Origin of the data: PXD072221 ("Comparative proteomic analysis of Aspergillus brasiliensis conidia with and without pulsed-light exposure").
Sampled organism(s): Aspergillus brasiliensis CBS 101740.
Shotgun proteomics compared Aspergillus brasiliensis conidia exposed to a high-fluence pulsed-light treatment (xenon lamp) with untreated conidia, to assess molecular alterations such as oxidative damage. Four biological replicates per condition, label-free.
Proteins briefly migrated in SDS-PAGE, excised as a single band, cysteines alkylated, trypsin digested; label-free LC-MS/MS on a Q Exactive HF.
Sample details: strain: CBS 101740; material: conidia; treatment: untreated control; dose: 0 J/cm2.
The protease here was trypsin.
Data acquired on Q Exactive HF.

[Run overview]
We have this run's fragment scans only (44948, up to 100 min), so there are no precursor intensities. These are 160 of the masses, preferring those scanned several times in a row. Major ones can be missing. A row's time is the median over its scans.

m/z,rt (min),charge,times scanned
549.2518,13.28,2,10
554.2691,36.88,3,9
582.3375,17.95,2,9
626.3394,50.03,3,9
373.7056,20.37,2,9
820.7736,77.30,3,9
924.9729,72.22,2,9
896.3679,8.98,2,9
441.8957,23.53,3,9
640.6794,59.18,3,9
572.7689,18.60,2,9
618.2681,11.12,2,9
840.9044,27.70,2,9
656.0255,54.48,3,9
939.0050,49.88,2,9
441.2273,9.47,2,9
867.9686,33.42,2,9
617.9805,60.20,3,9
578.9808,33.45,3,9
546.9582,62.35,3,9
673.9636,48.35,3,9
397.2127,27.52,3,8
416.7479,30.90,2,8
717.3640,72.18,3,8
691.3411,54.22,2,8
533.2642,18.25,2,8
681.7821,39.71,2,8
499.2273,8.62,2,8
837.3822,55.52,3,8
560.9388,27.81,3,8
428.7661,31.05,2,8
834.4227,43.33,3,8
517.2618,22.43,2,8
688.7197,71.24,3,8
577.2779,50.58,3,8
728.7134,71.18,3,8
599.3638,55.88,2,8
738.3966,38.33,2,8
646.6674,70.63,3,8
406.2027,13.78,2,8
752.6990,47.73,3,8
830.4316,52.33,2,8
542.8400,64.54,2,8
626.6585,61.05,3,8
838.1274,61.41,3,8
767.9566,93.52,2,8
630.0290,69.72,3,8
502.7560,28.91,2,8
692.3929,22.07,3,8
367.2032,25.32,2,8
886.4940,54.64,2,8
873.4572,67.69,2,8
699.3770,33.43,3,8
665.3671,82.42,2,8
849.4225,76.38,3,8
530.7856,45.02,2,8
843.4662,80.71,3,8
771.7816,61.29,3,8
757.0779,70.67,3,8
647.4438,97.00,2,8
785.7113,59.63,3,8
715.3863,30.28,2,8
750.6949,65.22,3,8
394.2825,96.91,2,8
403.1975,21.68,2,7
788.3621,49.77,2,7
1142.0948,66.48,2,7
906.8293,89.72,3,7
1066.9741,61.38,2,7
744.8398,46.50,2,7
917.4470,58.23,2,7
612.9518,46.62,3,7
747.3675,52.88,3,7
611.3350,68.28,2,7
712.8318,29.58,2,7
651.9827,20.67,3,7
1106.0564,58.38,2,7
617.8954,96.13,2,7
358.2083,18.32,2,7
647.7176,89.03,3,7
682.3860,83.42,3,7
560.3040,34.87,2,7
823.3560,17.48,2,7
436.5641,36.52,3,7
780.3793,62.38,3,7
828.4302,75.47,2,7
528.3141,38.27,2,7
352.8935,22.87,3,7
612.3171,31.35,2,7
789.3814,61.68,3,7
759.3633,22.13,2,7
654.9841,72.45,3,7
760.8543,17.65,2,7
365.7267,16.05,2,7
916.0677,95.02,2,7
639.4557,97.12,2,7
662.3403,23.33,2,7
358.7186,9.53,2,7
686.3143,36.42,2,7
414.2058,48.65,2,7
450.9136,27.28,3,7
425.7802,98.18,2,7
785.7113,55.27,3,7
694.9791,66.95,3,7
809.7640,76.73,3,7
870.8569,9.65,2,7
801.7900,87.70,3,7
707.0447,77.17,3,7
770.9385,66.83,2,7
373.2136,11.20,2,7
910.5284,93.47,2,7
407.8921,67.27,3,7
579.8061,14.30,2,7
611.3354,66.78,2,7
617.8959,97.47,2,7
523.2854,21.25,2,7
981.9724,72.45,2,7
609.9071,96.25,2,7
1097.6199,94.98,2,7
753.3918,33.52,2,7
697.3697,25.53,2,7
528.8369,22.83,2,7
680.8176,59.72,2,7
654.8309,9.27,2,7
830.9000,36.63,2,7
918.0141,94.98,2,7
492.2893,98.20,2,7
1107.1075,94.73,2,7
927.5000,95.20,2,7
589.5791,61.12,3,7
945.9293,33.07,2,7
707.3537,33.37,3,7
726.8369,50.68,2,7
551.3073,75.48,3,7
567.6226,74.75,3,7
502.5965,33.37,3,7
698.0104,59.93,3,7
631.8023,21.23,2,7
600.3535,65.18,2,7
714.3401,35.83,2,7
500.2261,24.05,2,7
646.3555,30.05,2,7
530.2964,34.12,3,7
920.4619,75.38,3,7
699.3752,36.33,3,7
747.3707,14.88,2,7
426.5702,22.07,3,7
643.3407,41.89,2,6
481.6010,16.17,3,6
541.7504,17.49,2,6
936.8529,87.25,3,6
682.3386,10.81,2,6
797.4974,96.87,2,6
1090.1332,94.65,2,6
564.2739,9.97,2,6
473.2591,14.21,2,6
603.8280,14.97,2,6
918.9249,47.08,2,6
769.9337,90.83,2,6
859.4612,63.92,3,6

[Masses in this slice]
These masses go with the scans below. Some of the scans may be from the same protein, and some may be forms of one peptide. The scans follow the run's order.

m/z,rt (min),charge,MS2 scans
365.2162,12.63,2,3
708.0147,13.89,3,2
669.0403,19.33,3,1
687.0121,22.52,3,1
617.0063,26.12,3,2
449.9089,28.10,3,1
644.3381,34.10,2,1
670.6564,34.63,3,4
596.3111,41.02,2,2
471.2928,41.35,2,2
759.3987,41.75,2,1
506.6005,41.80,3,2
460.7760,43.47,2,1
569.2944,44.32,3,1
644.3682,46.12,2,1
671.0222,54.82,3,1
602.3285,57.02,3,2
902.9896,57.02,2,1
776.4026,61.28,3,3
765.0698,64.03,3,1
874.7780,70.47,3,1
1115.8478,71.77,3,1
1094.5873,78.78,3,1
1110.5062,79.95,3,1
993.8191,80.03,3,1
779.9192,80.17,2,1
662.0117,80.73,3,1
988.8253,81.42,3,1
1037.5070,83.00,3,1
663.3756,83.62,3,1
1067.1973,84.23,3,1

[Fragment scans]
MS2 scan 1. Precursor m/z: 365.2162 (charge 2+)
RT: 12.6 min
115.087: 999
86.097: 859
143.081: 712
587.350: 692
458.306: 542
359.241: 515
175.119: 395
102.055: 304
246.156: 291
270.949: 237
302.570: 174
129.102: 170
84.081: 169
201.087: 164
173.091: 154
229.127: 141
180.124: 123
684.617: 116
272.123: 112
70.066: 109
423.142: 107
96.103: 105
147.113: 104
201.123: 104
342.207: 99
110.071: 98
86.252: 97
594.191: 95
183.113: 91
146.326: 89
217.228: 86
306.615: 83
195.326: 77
Fragment matches: 86.097 imm. L/I, 102.055 imm. E, 115.087 a2, 143.081 b2, 173.091 internal-AE-CO, 175.119 y1, 201.087 internal-AE, 229.127 y2-NH3, 246.156 y2, 272.123 b3, 359.241 y3, 458.306 y4, 587.350 y5
Sequence: AAEVLAR, probability 98%
Source protein: Major facilitator superfamily (MFS) profile domain-containing protein (ASPBRDRAFT_56768, A0A1L9UED9)

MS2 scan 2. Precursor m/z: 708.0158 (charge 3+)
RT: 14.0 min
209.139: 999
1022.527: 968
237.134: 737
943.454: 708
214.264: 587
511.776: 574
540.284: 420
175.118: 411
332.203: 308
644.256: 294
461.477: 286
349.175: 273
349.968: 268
Fragment matches: 175.118 y1, 209.139 a2, 237.134 b2, 332.203 b3-H2O, 511.776 y8(2+), 540.284 y4, 943.454 y15(2+), 1022.527 y8
Sequence: HVIYNTDQEPKQEHLDR, probability 90%
Source protein: AMP-dependent synthetase/ligase domain-containing protein (ASPBRDRAFT_43208, A0A1L9UJP5)

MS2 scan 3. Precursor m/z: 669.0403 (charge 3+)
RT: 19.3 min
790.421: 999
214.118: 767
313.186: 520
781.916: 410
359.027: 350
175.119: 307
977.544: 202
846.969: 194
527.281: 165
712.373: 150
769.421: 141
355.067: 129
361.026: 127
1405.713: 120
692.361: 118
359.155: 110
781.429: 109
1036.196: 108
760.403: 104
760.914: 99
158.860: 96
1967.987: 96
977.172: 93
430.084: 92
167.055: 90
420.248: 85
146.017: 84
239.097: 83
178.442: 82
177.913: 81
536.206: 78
Fragment matches: 175.119 y1, 214.118 b2, 313.186 b3, 692.361 y11(2+), 781.916 y13-NH3(2+), 790.421 y13(2+), 846.969 y14(2+)
Sequence: VNVIPVSQQQAQERPRR, probability 90%
Source protein: 40S ribosomal protein S17 (ASPBRDRAFT_55138, A0A1L9UJK7)

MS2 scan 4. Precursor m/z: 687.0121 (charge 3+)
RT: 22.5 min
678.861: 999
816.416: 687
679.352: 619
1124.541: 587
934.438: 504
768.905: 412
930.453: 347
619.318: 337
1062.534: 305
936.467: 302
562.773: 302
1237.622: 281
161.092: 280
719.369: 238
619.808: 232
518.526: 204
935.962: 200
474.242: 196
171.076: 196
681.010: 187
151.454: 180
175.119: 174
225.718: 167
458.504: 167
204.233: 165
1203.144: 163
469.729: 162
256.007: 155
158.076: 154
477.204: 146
Fragment matches: 161.092 a2, 171.076 b2-H2O, 175.119 y1, 562.773 y10(2+), 619.318 y11(2+), 681.010 precursor-H2O(3+), 719.369 y6, 768.905 y14(2+), 816.416 y7, 930.453 y8, 934.438 b18-NH3(2+), 935.962 y17(2+), 936.467 y17(2+)+i, 1124.541 y10, 1237.622 y11
Sequence: TSGNYVTVIGHNPEEGKTR, probability 90%
Source protein: Uncharacterized protein (ASPBRDRAFT_159519, A0A1L9UAI3)

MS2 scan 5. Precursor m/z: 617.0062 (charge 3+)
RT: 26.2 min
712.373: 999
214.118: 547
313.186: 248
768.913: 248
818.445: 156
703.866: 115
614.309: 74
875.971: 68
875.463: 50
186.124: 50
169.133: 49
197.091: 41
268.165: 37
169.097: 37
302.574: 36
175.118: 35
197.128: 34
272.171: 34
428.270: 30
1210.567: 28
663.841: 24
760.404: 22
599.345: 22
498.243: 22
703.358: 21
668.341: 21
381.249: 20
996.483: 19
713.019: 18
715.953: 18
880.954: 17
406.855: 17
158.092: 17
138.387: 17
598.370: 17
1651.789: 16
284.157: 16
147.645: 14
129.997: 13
Relative to scan 3, the neutral mass is about 156.10 Da lighter. The peaks in common include scan 3's b2, b3 and y1. Shifted by that mass, divided by the ion's charge: scan 3's y11(2+) to 614.309 (y10(2+) here), y13(2+) to 712.373 (y12(2+) here), y14(2+) to 768.913 (y13(2+) here).
Fragment matches: 158.092 y1-NH3, 169.133 internal-PV-CO, 175.118 y1, 186.124 a2, 197.091 b2-NH3, 197.128 internal-PV, 214.118 b2, 272.171 y2, 313.186 b3, 428.270 y3, 614.309 y10(2+), 663.841 y11(2+), 668.341 y5-NH3, 703.358 y12-H2O(2+), 703.866 y12-NH3(2+), 712.373 y12(2+), 760.404 y13-NH3(2+), 768.913 y13(2+), 818.445 y14(2+), 875.463 y15(2+), 875.971 y15(2+)+i
Sequence: VNVIPVSQQQAQERPR, probability 99%
Source protein: 40S ribosomal protein S17 (ASPBRDRAFT_55138, A0A1L9UJK7)

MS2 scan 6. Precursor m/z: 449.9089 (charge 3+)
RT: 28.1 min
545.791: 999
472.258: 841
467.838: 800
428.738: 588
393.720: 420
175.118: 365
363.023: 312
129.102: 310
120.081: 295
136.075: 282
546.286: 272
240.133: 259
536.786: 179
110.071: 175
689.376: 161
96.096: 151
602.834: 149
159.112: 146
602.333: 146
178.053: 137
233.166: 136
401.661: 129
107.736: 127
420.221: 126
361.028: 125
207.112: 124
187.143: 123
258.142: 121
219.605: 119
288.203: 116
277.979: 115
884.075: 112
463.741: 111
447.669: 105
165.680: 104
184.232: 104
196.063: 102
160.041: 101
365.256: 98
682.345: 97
Fragment matches: 120.081 imm. F, 175.118 y1, 240.133 b3-H2O, 258.142 b3, 420.221 y7-NH3(2+), 428.738 y7(2+), 463.741 y8-NH3(2+), 472.258 y8(2+), 536.786 y9-H2O(2+), 545.791 y9(2+), 602.333 y10(2+), 602.834 y10(2+)+i
Sequence: GSLFSPNSNLRR, probability 90%
Source protein: Major facilitator superfamily (MFS) profile domain-containing protein (ASPBRDRAFT_56768, A0A1L9UED9)

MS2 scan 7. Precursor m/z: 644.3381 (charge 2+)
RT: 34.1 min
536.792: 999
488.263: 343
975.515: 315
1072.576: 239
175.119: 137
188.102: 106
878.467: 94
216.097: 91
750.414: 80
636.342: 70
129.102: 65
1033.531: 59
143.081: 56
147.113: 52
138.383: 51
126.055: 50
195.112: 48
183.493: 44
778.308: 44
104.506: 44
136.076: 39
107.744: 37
Fragment matches: 136.076 imm. Y, 175.119 y1, 188.102 a2, 195.112 internal-PP, 216.097 b2, 488.263 y8(2+), 536.792 y9(2+), 750.414 y6, 878.467 y7, 975.515 y8, 1072.576 y9
Sequence: NTPPQGEIYIR, probability 99%
Source protein: AMP-dependent synthetase/ligase domain-containing protein (ASPBRDRAFT_43208, A0A1L9UJP5)

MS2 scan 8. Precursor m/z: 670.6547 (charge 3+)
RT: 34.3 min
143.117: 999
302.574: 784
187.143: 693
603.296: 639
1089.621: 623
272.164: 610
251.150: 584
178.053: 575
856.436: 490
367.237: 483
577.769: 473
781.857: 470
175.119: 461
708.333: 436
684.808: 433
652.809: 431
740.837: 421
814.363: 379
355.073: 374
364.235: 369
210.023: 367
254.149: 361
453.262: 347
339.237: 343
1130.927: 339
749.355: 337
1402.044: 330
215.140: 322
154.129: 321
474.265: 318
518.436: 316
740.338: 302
Fragment matches: 143.117 a2, 175.119 y1, 254.149 b3-H2O, 272.164 b3, 367.237 b4-H2O, 474.265 y4, 577.769 y9(2+), 652.809 y11-CH4SO(2+), 684.808 y11(2+), 856.436 b8
Sequence: GLTLEQVDKM[+15.9949]M[+15.9949]EETTPR, probability 90%
Source protein: Major facilitator superfamily (MFS) profile domain-containing protein (ASPBRDRAFT_56768, A0A1L9UED9)

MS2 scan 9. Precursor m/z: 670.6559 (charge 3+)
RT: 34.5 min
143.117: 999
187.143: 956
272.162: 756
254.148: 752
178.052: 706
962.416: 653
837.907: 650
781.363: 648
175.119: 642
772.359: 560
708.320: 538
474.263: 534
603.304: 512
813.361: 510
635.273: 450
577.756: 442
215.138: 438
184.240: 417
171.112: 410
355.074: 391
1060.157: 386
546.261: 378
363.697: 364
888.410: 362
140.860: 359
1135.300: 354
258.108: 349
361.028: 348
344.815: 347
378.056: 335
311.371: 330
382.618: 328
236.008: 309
The same precursor as scan 8 and at about the same time. Recurring here: scan 8's b3, y1, y4 and y9(2+).
Fragment matches: 143.117 a2, 171.112 b2, 175.119 y1, 254.148 b3-H2O, 272.162 b3, 474.263 y4, 577.756 y9(2+), 603.304 y5, 635.273 y10(2+), 781.363 y13-CH4SO(2+), 813.361 y13(2+), 962.416 y8-CH4SO
Sequence: GLTLEQVDKM[+15.9949]M[+15.9949]EETTPR, probability 99%
Source protein: Major facilitator superfamily (MFS) profile domain-containing protein (ASPBRDRAFT_56768, A0A1L9UED9)

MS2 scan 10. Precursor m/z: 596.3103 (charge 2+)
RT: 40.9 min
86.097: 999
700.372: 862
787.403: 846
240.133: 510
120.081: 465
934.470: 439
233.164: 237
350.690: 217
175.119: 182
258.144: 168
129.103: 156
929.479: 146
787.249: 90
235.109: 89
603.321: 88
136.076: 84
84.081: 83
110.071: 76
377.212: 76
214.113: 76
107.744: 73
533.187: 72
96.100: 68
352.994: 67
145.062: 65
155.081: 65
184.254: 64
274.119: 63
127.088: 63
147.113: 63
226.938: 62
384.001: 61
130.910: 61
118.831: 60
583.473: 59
Against scan 6, the neutral mass is about 156.10 Da lighter. The peaks in common include scan 6's b3 and y1. Shifted by that mass, divided by the ion's charge: that scan's y7(2+) to 350.690 (y6(2+) here).
Fragment matches: 86.097 imm. L/I, 120.081 imm. F, 145.062 b2, 175.119 y1, 235.109 internal-FS, 240.133 b3-H2O, 258.144 b3, 350.690 y6(2+), 603.321 y5, 700.372 y6, 787.403 y7, 934.470 y8
Sequence: GSLFSPNSNLR, probability 99%
Source protein: Major facilitator superfamily (MFS) profile domain-containing protein (ASPBRDRAFT_56768, A0A1L9UED9)

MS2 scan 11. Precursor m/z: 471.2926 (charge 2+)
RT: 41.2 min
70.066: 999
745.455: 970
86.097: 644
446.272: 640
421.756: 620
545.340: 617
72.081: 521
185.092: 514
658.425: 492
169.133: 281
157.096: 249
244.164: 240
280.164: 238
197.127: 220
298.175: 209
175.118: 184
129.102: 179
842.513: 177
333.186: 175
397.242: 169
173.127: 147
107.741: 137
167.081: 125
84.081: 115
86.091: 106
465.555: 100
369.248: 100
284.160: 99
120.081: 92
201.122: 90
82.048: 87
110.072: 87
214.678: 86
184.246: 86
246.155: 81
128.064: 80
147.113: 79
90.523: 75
Fragment matches: 70.066 imm. P, 72.081 imm. V, 86.097 imm. L/I, 157.096 internal-PS-CO, 167.081 internal-PS-H2O, 169.133 a2, 173.127 internal-SL-CO, 175.118 y1, 185.092 internal-PS, 197.127 b2, 201.122 internal-SL, 246.155 y2, 280.164 internal-PSL-H2O, 284.160 b3, 298.175 internal-PSL, 333.186 y3, 369.248 a4, 397.242 b4, 421.756 y8(2+), 446.272 y4, 545.340 y5, 658.425 y6, 745.455 y7, 842.513 y8
Sequence: VPSLVISAR, probability 99%
Source protein: FAD-binding PCMH-type domain-containing protein (ASPBRDRAFT_46593, A0A1L9U9V7)

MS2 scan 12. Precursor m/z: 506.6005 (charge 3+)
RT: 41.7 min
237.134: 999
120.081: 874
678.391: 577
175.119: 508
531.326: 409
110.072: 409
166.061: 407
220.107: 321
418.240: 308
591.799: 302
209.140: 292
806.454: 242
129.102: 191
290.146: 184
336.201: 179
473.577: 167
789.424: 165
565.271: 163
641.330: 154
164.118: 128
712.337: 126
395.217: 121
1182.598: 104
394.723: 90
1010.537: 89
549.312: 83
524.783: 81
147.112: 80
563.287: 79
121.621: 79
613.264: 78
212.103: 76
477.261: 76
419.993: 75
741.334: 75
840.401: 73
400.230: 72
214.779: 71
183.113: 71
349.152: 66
Fragment matches: 110.072 imm. H, 120.081 imm. F, 175.119 y1, 209.140 a2, 237.134 b2, 290.146 y2, 336.201 b3, 394.723 y6-H2O(2+), 395.217 y6-NH3(2+), 400.230 y3-H2O, 418.240 y3, 473.577 y12(3+), 477.261 y7(2+), 531.326 y4, 563.287 y9(2+), 565.271 b6, 591.799 y10(2+), 641.330 y11(2+), 678.391 y5, 712.337 b7, 789.424 y6-NH3, 806.454 y6, 840.401 b8, 1010.537 y8, 1182.598 y10
Sequence: VHVGDGFQFLKDR, probability 99%
Source protein: PABS domain-containing protein (ASPBRDRAFT_194500, A0A1L9UP84)

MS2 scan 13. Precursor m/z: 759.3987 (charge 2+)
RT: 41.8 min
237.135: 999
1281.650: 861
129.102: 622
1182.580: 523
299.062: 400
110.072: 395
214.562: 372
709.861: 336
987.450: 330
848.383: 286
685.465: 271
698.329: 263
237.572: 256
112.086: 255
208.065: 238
Fragment matches: 110.072 imm. H, 112.086 imm. R-NH3, 237.135 b2, 709.861 y12(2+), 987.450 b9, 1182.580 y10, 1281.650 y11
Sequence: VHVGDGFQFLKDR, probability 90%
Source protein: PABS domain-containing protein (ASPBRDRAFT_194500, A0A1L9UP84)

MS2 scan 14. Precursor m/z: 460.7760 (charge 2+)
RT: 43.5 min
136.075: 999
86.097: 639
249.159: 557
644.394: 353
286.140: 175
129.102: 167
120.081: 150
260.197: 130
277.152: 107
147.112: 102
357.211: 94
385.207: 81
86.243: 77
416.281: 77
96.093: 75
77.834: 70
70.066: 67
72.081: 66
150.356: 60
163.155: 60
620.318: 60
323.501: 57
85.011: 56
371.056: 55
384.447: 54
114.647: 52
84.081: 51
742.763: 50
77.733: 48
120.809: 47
Fragment matches: 72.081 imm. V, 84.081 imm. K-NH3, 86.097 imm. L/I, 129.102 y1-H2O, 136.075 imm. Y, 147.112 y1, 249.159 a2, 260.197 y2, 277.152 b2, 286.140 internal-VEG, 385.207 internal-VEGV, 416.281 y4, 644.394 y6
Sequence: YIVEGVLK, probability 65% or none of these, probability 35%
Source protein: NADH-ubiquinone oxidoreductase chain 5 (ASPBRDRAFT_99870, A0A1L9U199), if the peptide is right

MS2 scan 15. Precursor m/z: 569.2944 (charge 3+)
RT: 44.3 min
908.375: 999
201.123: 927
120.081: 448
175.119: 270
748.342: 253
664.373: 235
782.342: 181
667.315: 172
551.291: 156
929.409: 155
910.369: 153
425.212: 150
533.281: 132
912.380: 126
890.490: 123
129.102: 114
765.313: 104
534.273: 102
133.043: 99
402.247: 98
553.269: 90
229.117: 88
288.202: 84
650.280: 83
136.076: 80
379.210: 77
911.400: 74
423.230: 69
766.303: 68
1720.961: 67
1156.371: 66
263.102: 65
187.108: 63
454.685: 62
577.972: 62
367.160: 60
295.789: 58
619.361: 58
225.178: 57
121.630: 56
Fragment matches: 120.081 imm. F, 136.076 imm. Y, 175.119 y1, 263.102 internal-FD, 379.210 b3, 425.212 y3, 533.281 b5-H2O, 534.273 b5-NH3, 551.291 b5, 553.269 y4, 650.280 y5-NH3, 664.373 b6, 667.315 y5, 765.313 y6-NH3, 782.342 y6, 911.400 y7-H2O, 912.380 y7-NH3, 929.409 y7
Sequence: QLHTAILFDNQSYR, probability 99%
Source protein: FAD/NAD(P)-binding domain-containing protein (ASPBRDRAFT_129665, A0A1L9UEP9)

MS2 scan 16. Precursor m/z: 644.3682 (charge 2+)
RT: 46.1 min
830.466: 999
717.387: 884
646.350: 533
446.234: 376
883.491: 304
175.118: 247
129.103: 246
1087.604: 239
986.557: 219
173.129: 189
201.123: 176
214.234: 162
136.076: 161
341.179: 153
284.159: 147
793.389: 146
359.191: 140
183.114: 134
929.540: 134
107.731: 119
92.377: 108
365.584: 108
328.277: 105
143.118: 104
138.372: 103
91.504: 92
Fragment matches: 173.129 a2, 175.118 y1, 183.114 b2-H2O, 201.123 b2, 284.159 b3-H2O, 341.179 b4-H2O, 359.191 b4, 446.234 y4, 646.350 y6, 717.387 y7, 830.466 y8, 929.540 y9, 986.557 y10, 1087.604 y11
Sequence: VTTGVLASLPSSR, probability 99%
Source protein: ABC transporter domain-containing protein (ASPBRDRAFT_199043, A0A1L9UAG4)

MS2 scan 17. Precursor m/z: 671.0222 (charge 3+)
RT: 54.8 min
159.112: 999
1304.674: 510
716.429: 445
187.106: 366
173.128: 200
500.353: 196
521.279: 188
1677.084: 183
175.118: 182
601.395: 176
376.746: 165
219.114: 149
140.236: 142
Fragment matches: 159.112 a2, 175.118 y1, 187.106 b2, 500.353 y4, 601.395 y5, 716.429 y6, 1304.674 y11
Sequence: SVAGYKTPYDNVDTVLIR, probability 90%
Source protein: Isocitrate dehydrogenase [NAD] subunit 2, mitochondrial (ASPBRDRAFT_511333, A0A1L9UPW0)

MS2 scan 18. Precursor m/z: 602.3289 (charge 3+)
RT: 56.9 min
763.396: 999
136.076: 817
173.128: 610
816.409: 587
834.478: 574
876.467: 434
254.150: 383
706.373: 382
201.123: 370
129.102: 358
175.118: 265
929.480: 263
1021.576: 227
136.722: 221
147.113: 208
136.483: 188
Fragment matches: 129.102 y1-H2O, 136.076 imm. Y, 147.113 y1, 173.128 a2, 201.123 b2, 706.373 y6, 763.396 y7, 816.409 b8, 876.467 y8, 929.480 b9
Sequence: SLDKGSVELLGPYGLEK, probability 90%
Source protein: NADH-ubiquinone oxidoreductase chain 5 (ASPBRDRAFT_99870, A0A1L9U199)

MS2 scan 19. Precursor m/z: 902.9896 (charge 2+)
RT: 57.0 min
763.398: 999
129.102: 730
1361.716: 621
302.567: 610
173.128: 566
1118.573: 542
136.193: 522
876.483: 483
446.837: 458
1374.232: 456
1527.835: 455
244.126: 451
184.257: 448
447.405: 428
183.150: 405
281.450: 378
Fragment matches: 129.102 y1-H2O, 173.128 a2, 763.398 y7, 876.483 y8, 1361.716 y13
Sequence: SLDKGSVELLGPYGLEK, probability 60% or none of these, probability 40%
Source protein: NADH-ubiquinone oxidoreductase chain 5 (ASPBRDRAFT_99870, A0A1L9U199), if the peptide is right

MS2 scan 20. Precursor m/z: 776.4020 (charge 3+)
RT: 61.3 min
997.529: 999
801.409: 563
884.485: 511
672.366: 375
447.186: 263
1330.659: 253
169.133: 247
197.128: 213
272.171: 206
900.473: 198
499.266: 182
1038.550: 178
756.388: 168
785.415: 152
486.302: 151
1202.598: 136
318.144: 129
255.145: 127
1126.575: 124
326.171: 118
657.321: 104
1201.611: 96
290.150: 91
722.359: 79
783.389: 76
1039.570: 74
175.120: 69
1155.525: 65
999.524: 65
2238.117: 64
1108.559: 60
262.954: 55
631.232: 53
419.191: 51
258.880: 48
Fragment matches: 169.133 internal-VP-CO, 175.120 y1, 197.128 internal-VP, 255.145 y2-NH3, 272.171 y2, 318.144 internal-PGY, 326.171 internal-EVP, 447.186 internal-PGYE, 486.302 y4, 499.266 y9(2+), 657.321 b12-NH3(2+), 672.366 y6, 722.359 y13(2+), 783.389 y7-H2O, 785.415 b7, 801.409 y7, 884.485 b8, 900.473 y8, 997.529 y9, 1038.550 b10, 1108.559 y10-H2O, 1126.575 y10, 1201.611 b11, 1330.659 b12
Sequence: KPPFSVEVPGYEPVEGETIPR, probability 99%
Source protein: AMP-dependent synthetase/ligase domain-containing protein (ASPBRDRAFT_43208, A0A1L9UJP5)

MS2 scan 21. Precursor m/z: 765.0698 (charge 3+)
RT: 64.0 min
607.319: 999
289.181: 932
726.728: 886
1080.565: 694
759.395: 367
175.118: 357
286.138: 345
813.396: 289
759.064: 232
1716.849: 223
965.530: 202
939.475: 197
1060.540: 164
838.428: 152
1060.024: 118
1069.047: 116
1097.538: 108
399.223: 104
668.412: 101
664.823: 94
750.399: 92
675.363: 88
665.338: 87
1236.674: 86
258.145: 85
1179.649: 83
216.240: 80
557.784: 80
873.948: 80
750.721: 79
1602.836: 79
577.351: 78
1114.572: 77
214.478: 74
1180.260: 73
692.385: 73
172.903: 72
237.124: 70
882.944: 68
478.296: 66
Fragment matches: 175.118 y1, 258.145 a3, 286.138 b3, 289.181 y4(2+), 399.223 b4, 478.296 y3, 557.784 y9(2+), 577.351 y4, 607.319 y10(2+), 664.823 y11(2+), 668.412 b6, 675.363 y5-NH3, 692.385 y5, 726.728 y19(3+), 759.064 precursor-H2O(3+), 759.395 precursor-NH3(3+), 813.396 y14(2+), 838.428 y6-NH3, 882.944 y15-NH3(2+), 939.475 y7-NH3, 965.530 b9, 1060.024 b19(2+), 1080.565 b10, 1097.538 y9-NH3, 1114.572 y9, 1179.649 b11, 1236.674 b12, 1716.849 b16
Sequence: DGLILRPAEDVGTTYDVFRR, probability 99%
Source protein: AMP-dependent synthetase/ligase domain-containing protein (ASPBRDRAFT_43208, A0A1L9UJP5)

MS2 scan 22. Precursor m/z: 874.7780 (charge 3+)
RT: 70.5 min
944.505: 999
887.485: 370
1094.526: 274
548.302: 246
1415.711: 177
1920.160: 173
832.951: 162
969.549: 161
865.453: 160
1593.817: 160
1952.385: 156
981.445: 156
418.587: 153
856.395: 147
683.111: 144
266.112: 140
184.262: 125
Fragment matches: 548.302 y5, 887.485 y8, 944.505 y9, 981.445 b9, 1094.526 b10, 1415.711 y14
Sequence: DTDGKYTVTLIEGDGIGPEISQSVK, probability 90%
Source protein: Isocitrate dehydrogenase [NAD] subunit 2, mitochondrial (ASPBRDRAFT_511333, A0A1L9UPW0)

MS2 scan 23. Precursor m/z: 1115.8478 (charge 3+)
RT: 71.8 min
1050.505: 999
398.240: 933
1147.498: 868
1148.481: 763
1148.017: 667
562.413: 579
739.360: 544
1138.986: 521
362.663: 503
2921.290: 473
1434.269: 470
Fragment matches: 398.240 y4, 739.360 b7, 1050.505 b10, 1138.986 y21-NH3(2+), 1147.498 y21(2+)
Sequence: LGEENPVDPVPPAPEDLC[+57.0215]C[+57.0215]IM[+15.9949]YTSGSTGPPK selected as M+2, probability 55% or none of these, probability 45%
Source protein: AMP-dependent synthetase/ligase domain-containing protein (ASPBRDRAFT_43208, A0A1L9UJP5), if the peptide is right

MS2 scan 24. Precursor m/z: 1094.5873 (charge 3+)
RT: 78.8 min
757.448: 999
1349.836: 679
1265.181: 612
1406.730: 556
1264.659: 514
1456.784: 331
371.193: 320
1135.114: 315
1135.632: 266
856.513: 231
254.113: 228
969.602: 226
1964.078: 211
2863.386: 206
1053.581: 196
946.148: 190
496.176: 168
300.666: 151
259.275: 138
Fragment matches: 254.113 b3-H2O, 371.193 b4, 757.448 y7, 856.513 y8, 969.602 y9, 1053.581 y20(2+), 1135.114 y21(2+), 1264.659 y23(2+), 1349.836 y13, 1406.730 y26(2+), 1964.078 y18
Sequence: SSPVVGNIC[+57.0215]VYAAQDQDKPVAIIVPVEATLK, probability 90%
Source protein: AMP-dependent synthetase/ligase domain-containing protein (ASPBRDRAFT_43208, A0A1L9UJP5)

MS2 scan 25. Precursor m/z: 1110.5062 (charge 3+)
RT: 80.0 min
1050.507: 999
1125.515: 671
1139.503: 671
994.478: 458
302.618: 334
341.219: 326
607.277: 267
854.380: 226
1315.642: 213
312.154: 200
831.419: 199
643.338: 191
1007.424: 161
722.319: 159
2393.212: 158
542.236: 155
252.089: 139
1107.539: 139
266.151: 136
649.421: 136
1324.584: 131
Fragment matches: 312.154 internal-PVD, 341.219 y3, 643.338 y7, 722.319 b7-NH3, 831.419 y9, 854.380 b8, 994.478 y10, 1050.507 b10, 1125.515 y11, 1139.503 y21(2+), 1315.642 b13
Sequence: LGEENPVDPVPPAPEDLC[+57.0215]C[+57.0215]IMYTSGSTGPPK selected as M+2, probability 90%
Source protein: AMP-dependent synthetase/ligase domain-containing protein (ASPBRDRAFT_43208, A0A1L9UJP5)

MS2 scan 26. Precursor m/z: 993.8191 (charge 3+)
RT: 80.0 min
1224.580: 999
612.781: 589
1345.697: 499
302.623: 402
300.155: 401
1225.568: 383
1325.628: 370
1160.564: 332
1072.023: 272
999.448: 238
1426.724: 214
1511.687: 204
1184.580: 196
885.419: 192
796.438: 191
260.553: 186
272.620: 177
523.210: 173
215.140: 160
Fragment matches: 300.155 b3, 612.781 y11(2+), 885.419 y8, 999.448 y9, 1160.564 y11-CH4SO, 1224.580 y11, 1325.628 y12, 1511.687 y13
Sequence: GIEIINGVVLSDEEWTPQNGYM[+15.9949]TAAQK, probability 60% or none of these, probability 40%
Source protein: AMP-dependent synthetase/ligase domain-containing protein (ASPBRDRAFT_43208, A0A1L9UJP5), if the peptide is right

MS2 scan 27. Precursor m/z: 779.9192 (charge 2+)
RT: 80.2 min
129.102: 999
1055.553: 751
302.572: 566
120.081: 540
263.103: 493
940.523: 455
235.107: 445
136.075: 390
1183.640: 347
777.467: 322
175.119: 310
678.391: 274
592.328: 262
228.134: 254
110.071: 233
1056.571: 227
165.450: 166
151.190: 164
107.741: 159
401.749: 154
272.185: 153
Fragment matches: 120.081 imm. F, 136.075 imm. Y, 175.119 y1, 235.107 a2, 263.103 b2, 592.328 y10(2+), 678.391 y6, 777.467 y7, 940.523 y8, 1055.553 y9, 1183.640 y10
Sequence: DFLKDYVFLSVGR, probability 99%
Source protein: ATP-dependent RNA helicase DED1 (ASPBRDRAFT_127254, A0A1L9UHY0)

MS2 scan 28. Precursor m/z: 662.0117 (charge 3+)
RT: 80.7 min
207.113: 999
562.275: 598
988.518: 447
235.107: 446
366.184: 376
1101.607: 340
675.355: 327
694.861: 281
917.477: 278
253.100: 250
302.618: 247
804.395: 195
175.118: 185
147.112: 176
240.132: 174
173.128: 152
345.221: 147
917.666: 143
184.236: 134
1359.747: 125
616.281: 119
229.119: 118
Fragment matches: 175.118 y1, 207.113 a2, 229.119 internal-VE, 235.107 b2, 345.221 y3, 562.275 y5, 675.355 y6, 804.395 y7, 917.477 y8, 988.518 y9, 1101.607 y10
Sequence: SFVEYEKLALELGC[+57.0215]GLR, probability 99%
Source protein: AMP-dependent synthetase/ligase domain-containing protein (ASPBRDRAFT_43208, A0A1L9UJP5)

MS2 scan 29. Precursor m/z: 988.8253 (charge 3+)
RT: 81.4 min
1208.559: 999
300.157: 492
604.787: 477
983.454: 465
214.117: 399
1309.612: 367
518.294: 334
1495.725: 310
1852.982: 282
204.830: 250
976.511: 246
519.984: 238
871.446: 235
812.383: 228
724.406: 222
Fragment matches: 300.157 b3, 518.294 y5, 604.787 y11(2+), 812.383 y7, 983.454 y9, 1208.559 y11, 1309.612 y12, 1495.725 y13
Sequence: GIEIINGVVLSDEEWTPQNGYMTAAQK selected as M+1, probability 80% or GIEIIN[+0.9840]GVVLSDEEWTPQNGYMTAAQK, probability 10%
Source protein: AMP-dependent synthetase/ligase domain-containing protein (ASPBRDRAFT_43208, A0A1L9UJP5)

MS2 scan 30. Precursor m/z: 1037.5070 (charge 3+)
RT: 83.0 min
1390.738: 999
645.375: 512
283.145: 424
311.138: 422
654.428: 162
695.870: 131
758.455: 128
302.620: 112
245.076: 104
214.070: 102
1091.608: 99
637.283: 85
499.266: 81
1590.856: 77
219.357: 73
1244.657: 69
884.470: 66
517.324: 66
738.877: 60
Fragment matches: 283.145 a2, 311.138 b2, 499.266 internal-PSWK, 645.375 y5, 695.870 y12(2+), 758.455 y6, 1091.608 y9, 1390.738 y12, 1590.856 y14
Sequence: YFIEEFEGLDYNTVPSDSFVLPSWKK, probability 60% or none of these, probability 40%
Source protein: Major facilitator superfamily (MFS) profile domain-containing protein (ASPBRDRAFT_56768, A0A1L9UED9), if the peptide is right

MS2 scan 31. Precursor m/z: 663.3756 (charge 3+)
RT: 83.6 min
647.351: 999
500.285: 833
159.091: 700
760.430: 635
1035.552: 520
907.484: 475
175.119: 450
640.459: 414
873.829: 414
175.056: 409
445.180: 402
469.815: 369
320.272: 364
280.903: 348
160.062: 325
Fragment matches: 159.091 imm. W, 175.119 y1, 500.285 y4, 647.351 y5, 760.430 y6, 1035.552 y9
Sequence: KQQGLIWVGAFIFPLDR, probability 90%
Source protein: FAD-binding PCMH-type domain-containing protein (ASPBRDRAFT_46593, A0A1L9U9V7)

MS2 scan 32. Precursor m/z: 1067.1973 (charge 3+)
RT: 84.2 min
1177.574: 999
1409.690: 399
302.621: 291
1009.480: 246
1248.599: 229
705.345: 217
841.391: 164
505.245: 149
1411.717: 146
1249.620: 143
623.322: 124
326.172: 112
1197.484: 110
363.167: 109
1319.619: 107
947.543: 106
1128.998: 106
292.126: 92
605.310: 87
Fragment matches: 292.126 internal-YQ, 363.167 b4, 505.245 y10(2+), 605.310 b6-H2O, 623.322 b6, 841.391 y8, 1009.480 y10, 1177.574 y12, 1248.599 y13, 1409.690 y28-H2O(2+)
Sequence: TGGFLFPILSQAYQN[+0.9840]GPSAAPAPAGGQFGYGR selected as M+1, probability 40% or TGGFLFPILSQAYQNGPSAAPAPAGGQFGYGR selected as M+2, probability 15% or none of these, probability 45%
Source protein: ATP-dependent RNA helicase DED1 (ASPBRDRAFT_127254, A0A1L9UHY0), if the peptide is right

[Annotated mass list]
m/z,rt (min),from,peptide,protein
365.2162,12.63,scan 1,AAEVLAR,Major facilitator superfamily (MFS) profile domain-containing protein (A0A1L9UED9)
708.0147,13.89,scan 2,HVIYNTDQEPKQEHLDR,AMP-dependent synthetase/ligase domain-containing protein (A0A1L9UJP5)
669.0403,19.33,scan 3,VNVIPVSQQQAQERPRR,40S ribosomal protein S17 (A0A1L9UJK7)
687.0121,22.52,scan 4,TSGNYVTVIGHNPEEGKTR,Uncharacterized protein (A0A1L9UAI3)
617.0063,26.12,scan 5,VNVIPVSQQQAQERPR,40S ribosomal protein S17 (A0A1L9UJK7)
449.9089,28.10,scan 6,GSLFSPNSNLRR,Major facilitator superfamily (MFS) profile domain-containing protein (A0A1L9UED9)
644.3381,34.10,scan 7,NTPPQGEIYIR,AMP-dependent synthetase/ligase domain-containing protein (A0A1L9UJP5)
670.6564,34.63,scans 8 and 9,GLTLEQVDKM[+15.9949]M[+15.9949]EETTPR,Major facilitator superfamily (MFS) profile domain-containing protein (A0A1L9UED9)
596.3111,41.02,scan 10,GSLFSPNSNLR,Major facilitator superfamily (MFS) profile domain-containing protein (A0A1L9UED9)
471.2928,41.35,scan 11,VPSLVISAR,FAD-binding PCMH-type domain-containing protein (A0A1L9U9V7)
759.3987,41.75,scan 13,VHVGDGFQFLKDR,PABS domain-containing protein (A0A1L9UP84)
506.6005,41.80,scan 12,VHVGDGFQFLKDR,PABS domain-containing protein (A0A1L9UP84)
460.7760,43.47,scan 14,YIVEGVLK (uncertain),"NADH-ubiquinone oxidoreductase chain 5 (A0A1L9U199), if the peptide is right"
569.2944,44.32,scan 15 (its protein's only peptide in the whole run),QLHTAILFDNQSYR,FAD/NAD(P)-binding domain-containing protein (A0A1L9UEP9) (rests on one peptide)
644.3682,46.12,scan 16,VTTGVLASLPSSR,ABC transporter domain-containing protein (A0A1L9UAG4)
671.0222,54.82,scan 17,SVAGYKTPYDNVDTVLIR,"Isocitrate dehydrogenase [NAD] subunit 2, mitochondrial (A0A1L9UPW0)"
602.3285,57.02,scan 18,SLDKGSVELLGPYGLEK,NADH-ubiquinone oxidoreductase chain 5 (A0A1L9U199)
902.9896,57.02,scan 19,SLDKGSVELLGPYGLEK (uncertain),"NADH-ubiquinone oxidoreductase chain 5 (A0A1L9U199), if the peptide is right"
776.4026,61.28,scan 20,KPPFSVEVPGYEPVEGETIPR,AMP-dependent synthetase/ligase domain-containing protein (A0A1L9UJP5)
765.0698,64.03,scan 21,DGLILRPAEDVGTTYDVFRR,AMP-dependent synthetase/ligase domain-containing protein (A0A1L9UJP5)
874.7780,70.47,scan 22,DTDGKYTVTLIEGDGIGPEISQSVK,"Isocitrate dehydrogenase [NAD] subunit 2, mitochondrial (A0A1L9UPW0)"
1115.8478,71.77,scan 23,LGEENPVDPVPPAPEDLC[+57.0215]C[+57.0215]IM[+15.9949]YTSGSTGPPK selected as M+2 (uncertain),"AMP-dependent synthetase/ligase domain-containing protein (A0A1L9UJP5), if the peptide is right"
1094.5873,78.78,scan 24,SSPVVGNIC[+57.0215]VYAAQDQDKPVAIIVPVEATLK,AMP-dependent synthetase/ligase domain-containing protein (A0A1L9UJP5)
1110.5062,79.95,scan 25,LGEENPVDPVPPAPEDLC[+57.0215]C[+57.0215]IMYTSGSTGPPK selected as M+2,AMP-dependent synthetase/ligase domain-containing protein (A0A1L9UJP5)
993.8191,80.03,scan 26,GIEIINGVVLSDEEWTPQNGYM[+15.9949]TAAQK (uncertain),"AMP-dependent synthetase/ligase domain-containing protein (A0A1L9UJP5), if the peptide is right"
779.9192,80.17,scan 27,DFLKDYVFLSVGR,ATP-dependent RNA helicase DED1 (A0A1L9UHY0)
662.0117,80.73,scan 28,SFVEYEKLALELGC[+57.0215]GLR,AMP-dependent synthetase/ligase domain-containing protein (A0A1L9UJP5)
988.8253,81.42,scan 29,GIEIINGVVLSDEEWTPQNGYMTAAQK selected as M+1 (uncertain),AMP-dependent synthetase/ligase domain-containing protein (A0A1L9UJP5)
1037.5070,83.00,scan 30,YFIEEFEGLDYNTVPSDSFVLPSWKK (uncertain),"Major facilitator superfamily (MFS) profile domain-containing protein (A0A1L9UED9), if the peptide is right"
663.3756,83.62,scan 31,KQQGLIWVGAFIFPLDR,FAD-binding PCMH-type domain-containing protein (A0A1L9U9V7)
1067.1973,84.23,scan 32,TGGFLFPILSQAYQN[+0.9840]GPSAAPAPAGGQFGYGR selected as M+1 (only a guess),"ATP-dependent RNA helicase DED1 (A0A1L9UHY0), if the peptide is right"

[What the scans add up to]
- Scans 1, 6, 8, 9 and 10: 4 peptides of Major facilitator superfamily (MFS) profile domain-containing protein (ASPBRDRAFT_56768, A0A1L9UED9). These scans cover residues 229-235, 279-290 and 481-497 of its 534 residues. Scan 30 may belong here too.
- Scans 2, 7, 20, 21, 24, 25, 28 and 29: 8 peptides of AMP-dependent synthetase/ligase domain-containing protein (ASPBRDRAFT_43208, A0A1L9UJP5). These scans cover residues 20-40, 47-66, 119-135, 215-231, 250-280, 507-517, 585-615 and 656-682 of its 703 residues. Scans 23 and 26 may belong here too.
- Scans 3 and 5: 2 peptides of 40S ribosomal protein S17 (ASPBRDRAFT_55138, A0A1L9UJK7). These scans cover residues 162-178 of its 180 residues.
- Scans 11 and 31: 2 peptides of FAD-binding PCMH-type domain-containing protein (ASPBRDRAFT_46593, A0A1L9U9V7). These scans cover residues 216-232 and 265-273 of its 466 residues.
- Scans 17 and 22: 2 peptides of Isocitrate dehydrogenase [NAD] subunit 2, mitochondrial (ASPBRDRAFT_511333, A0A1L9UPW0). These scans cover residues 50-74 and 151-168 of its 385 residues.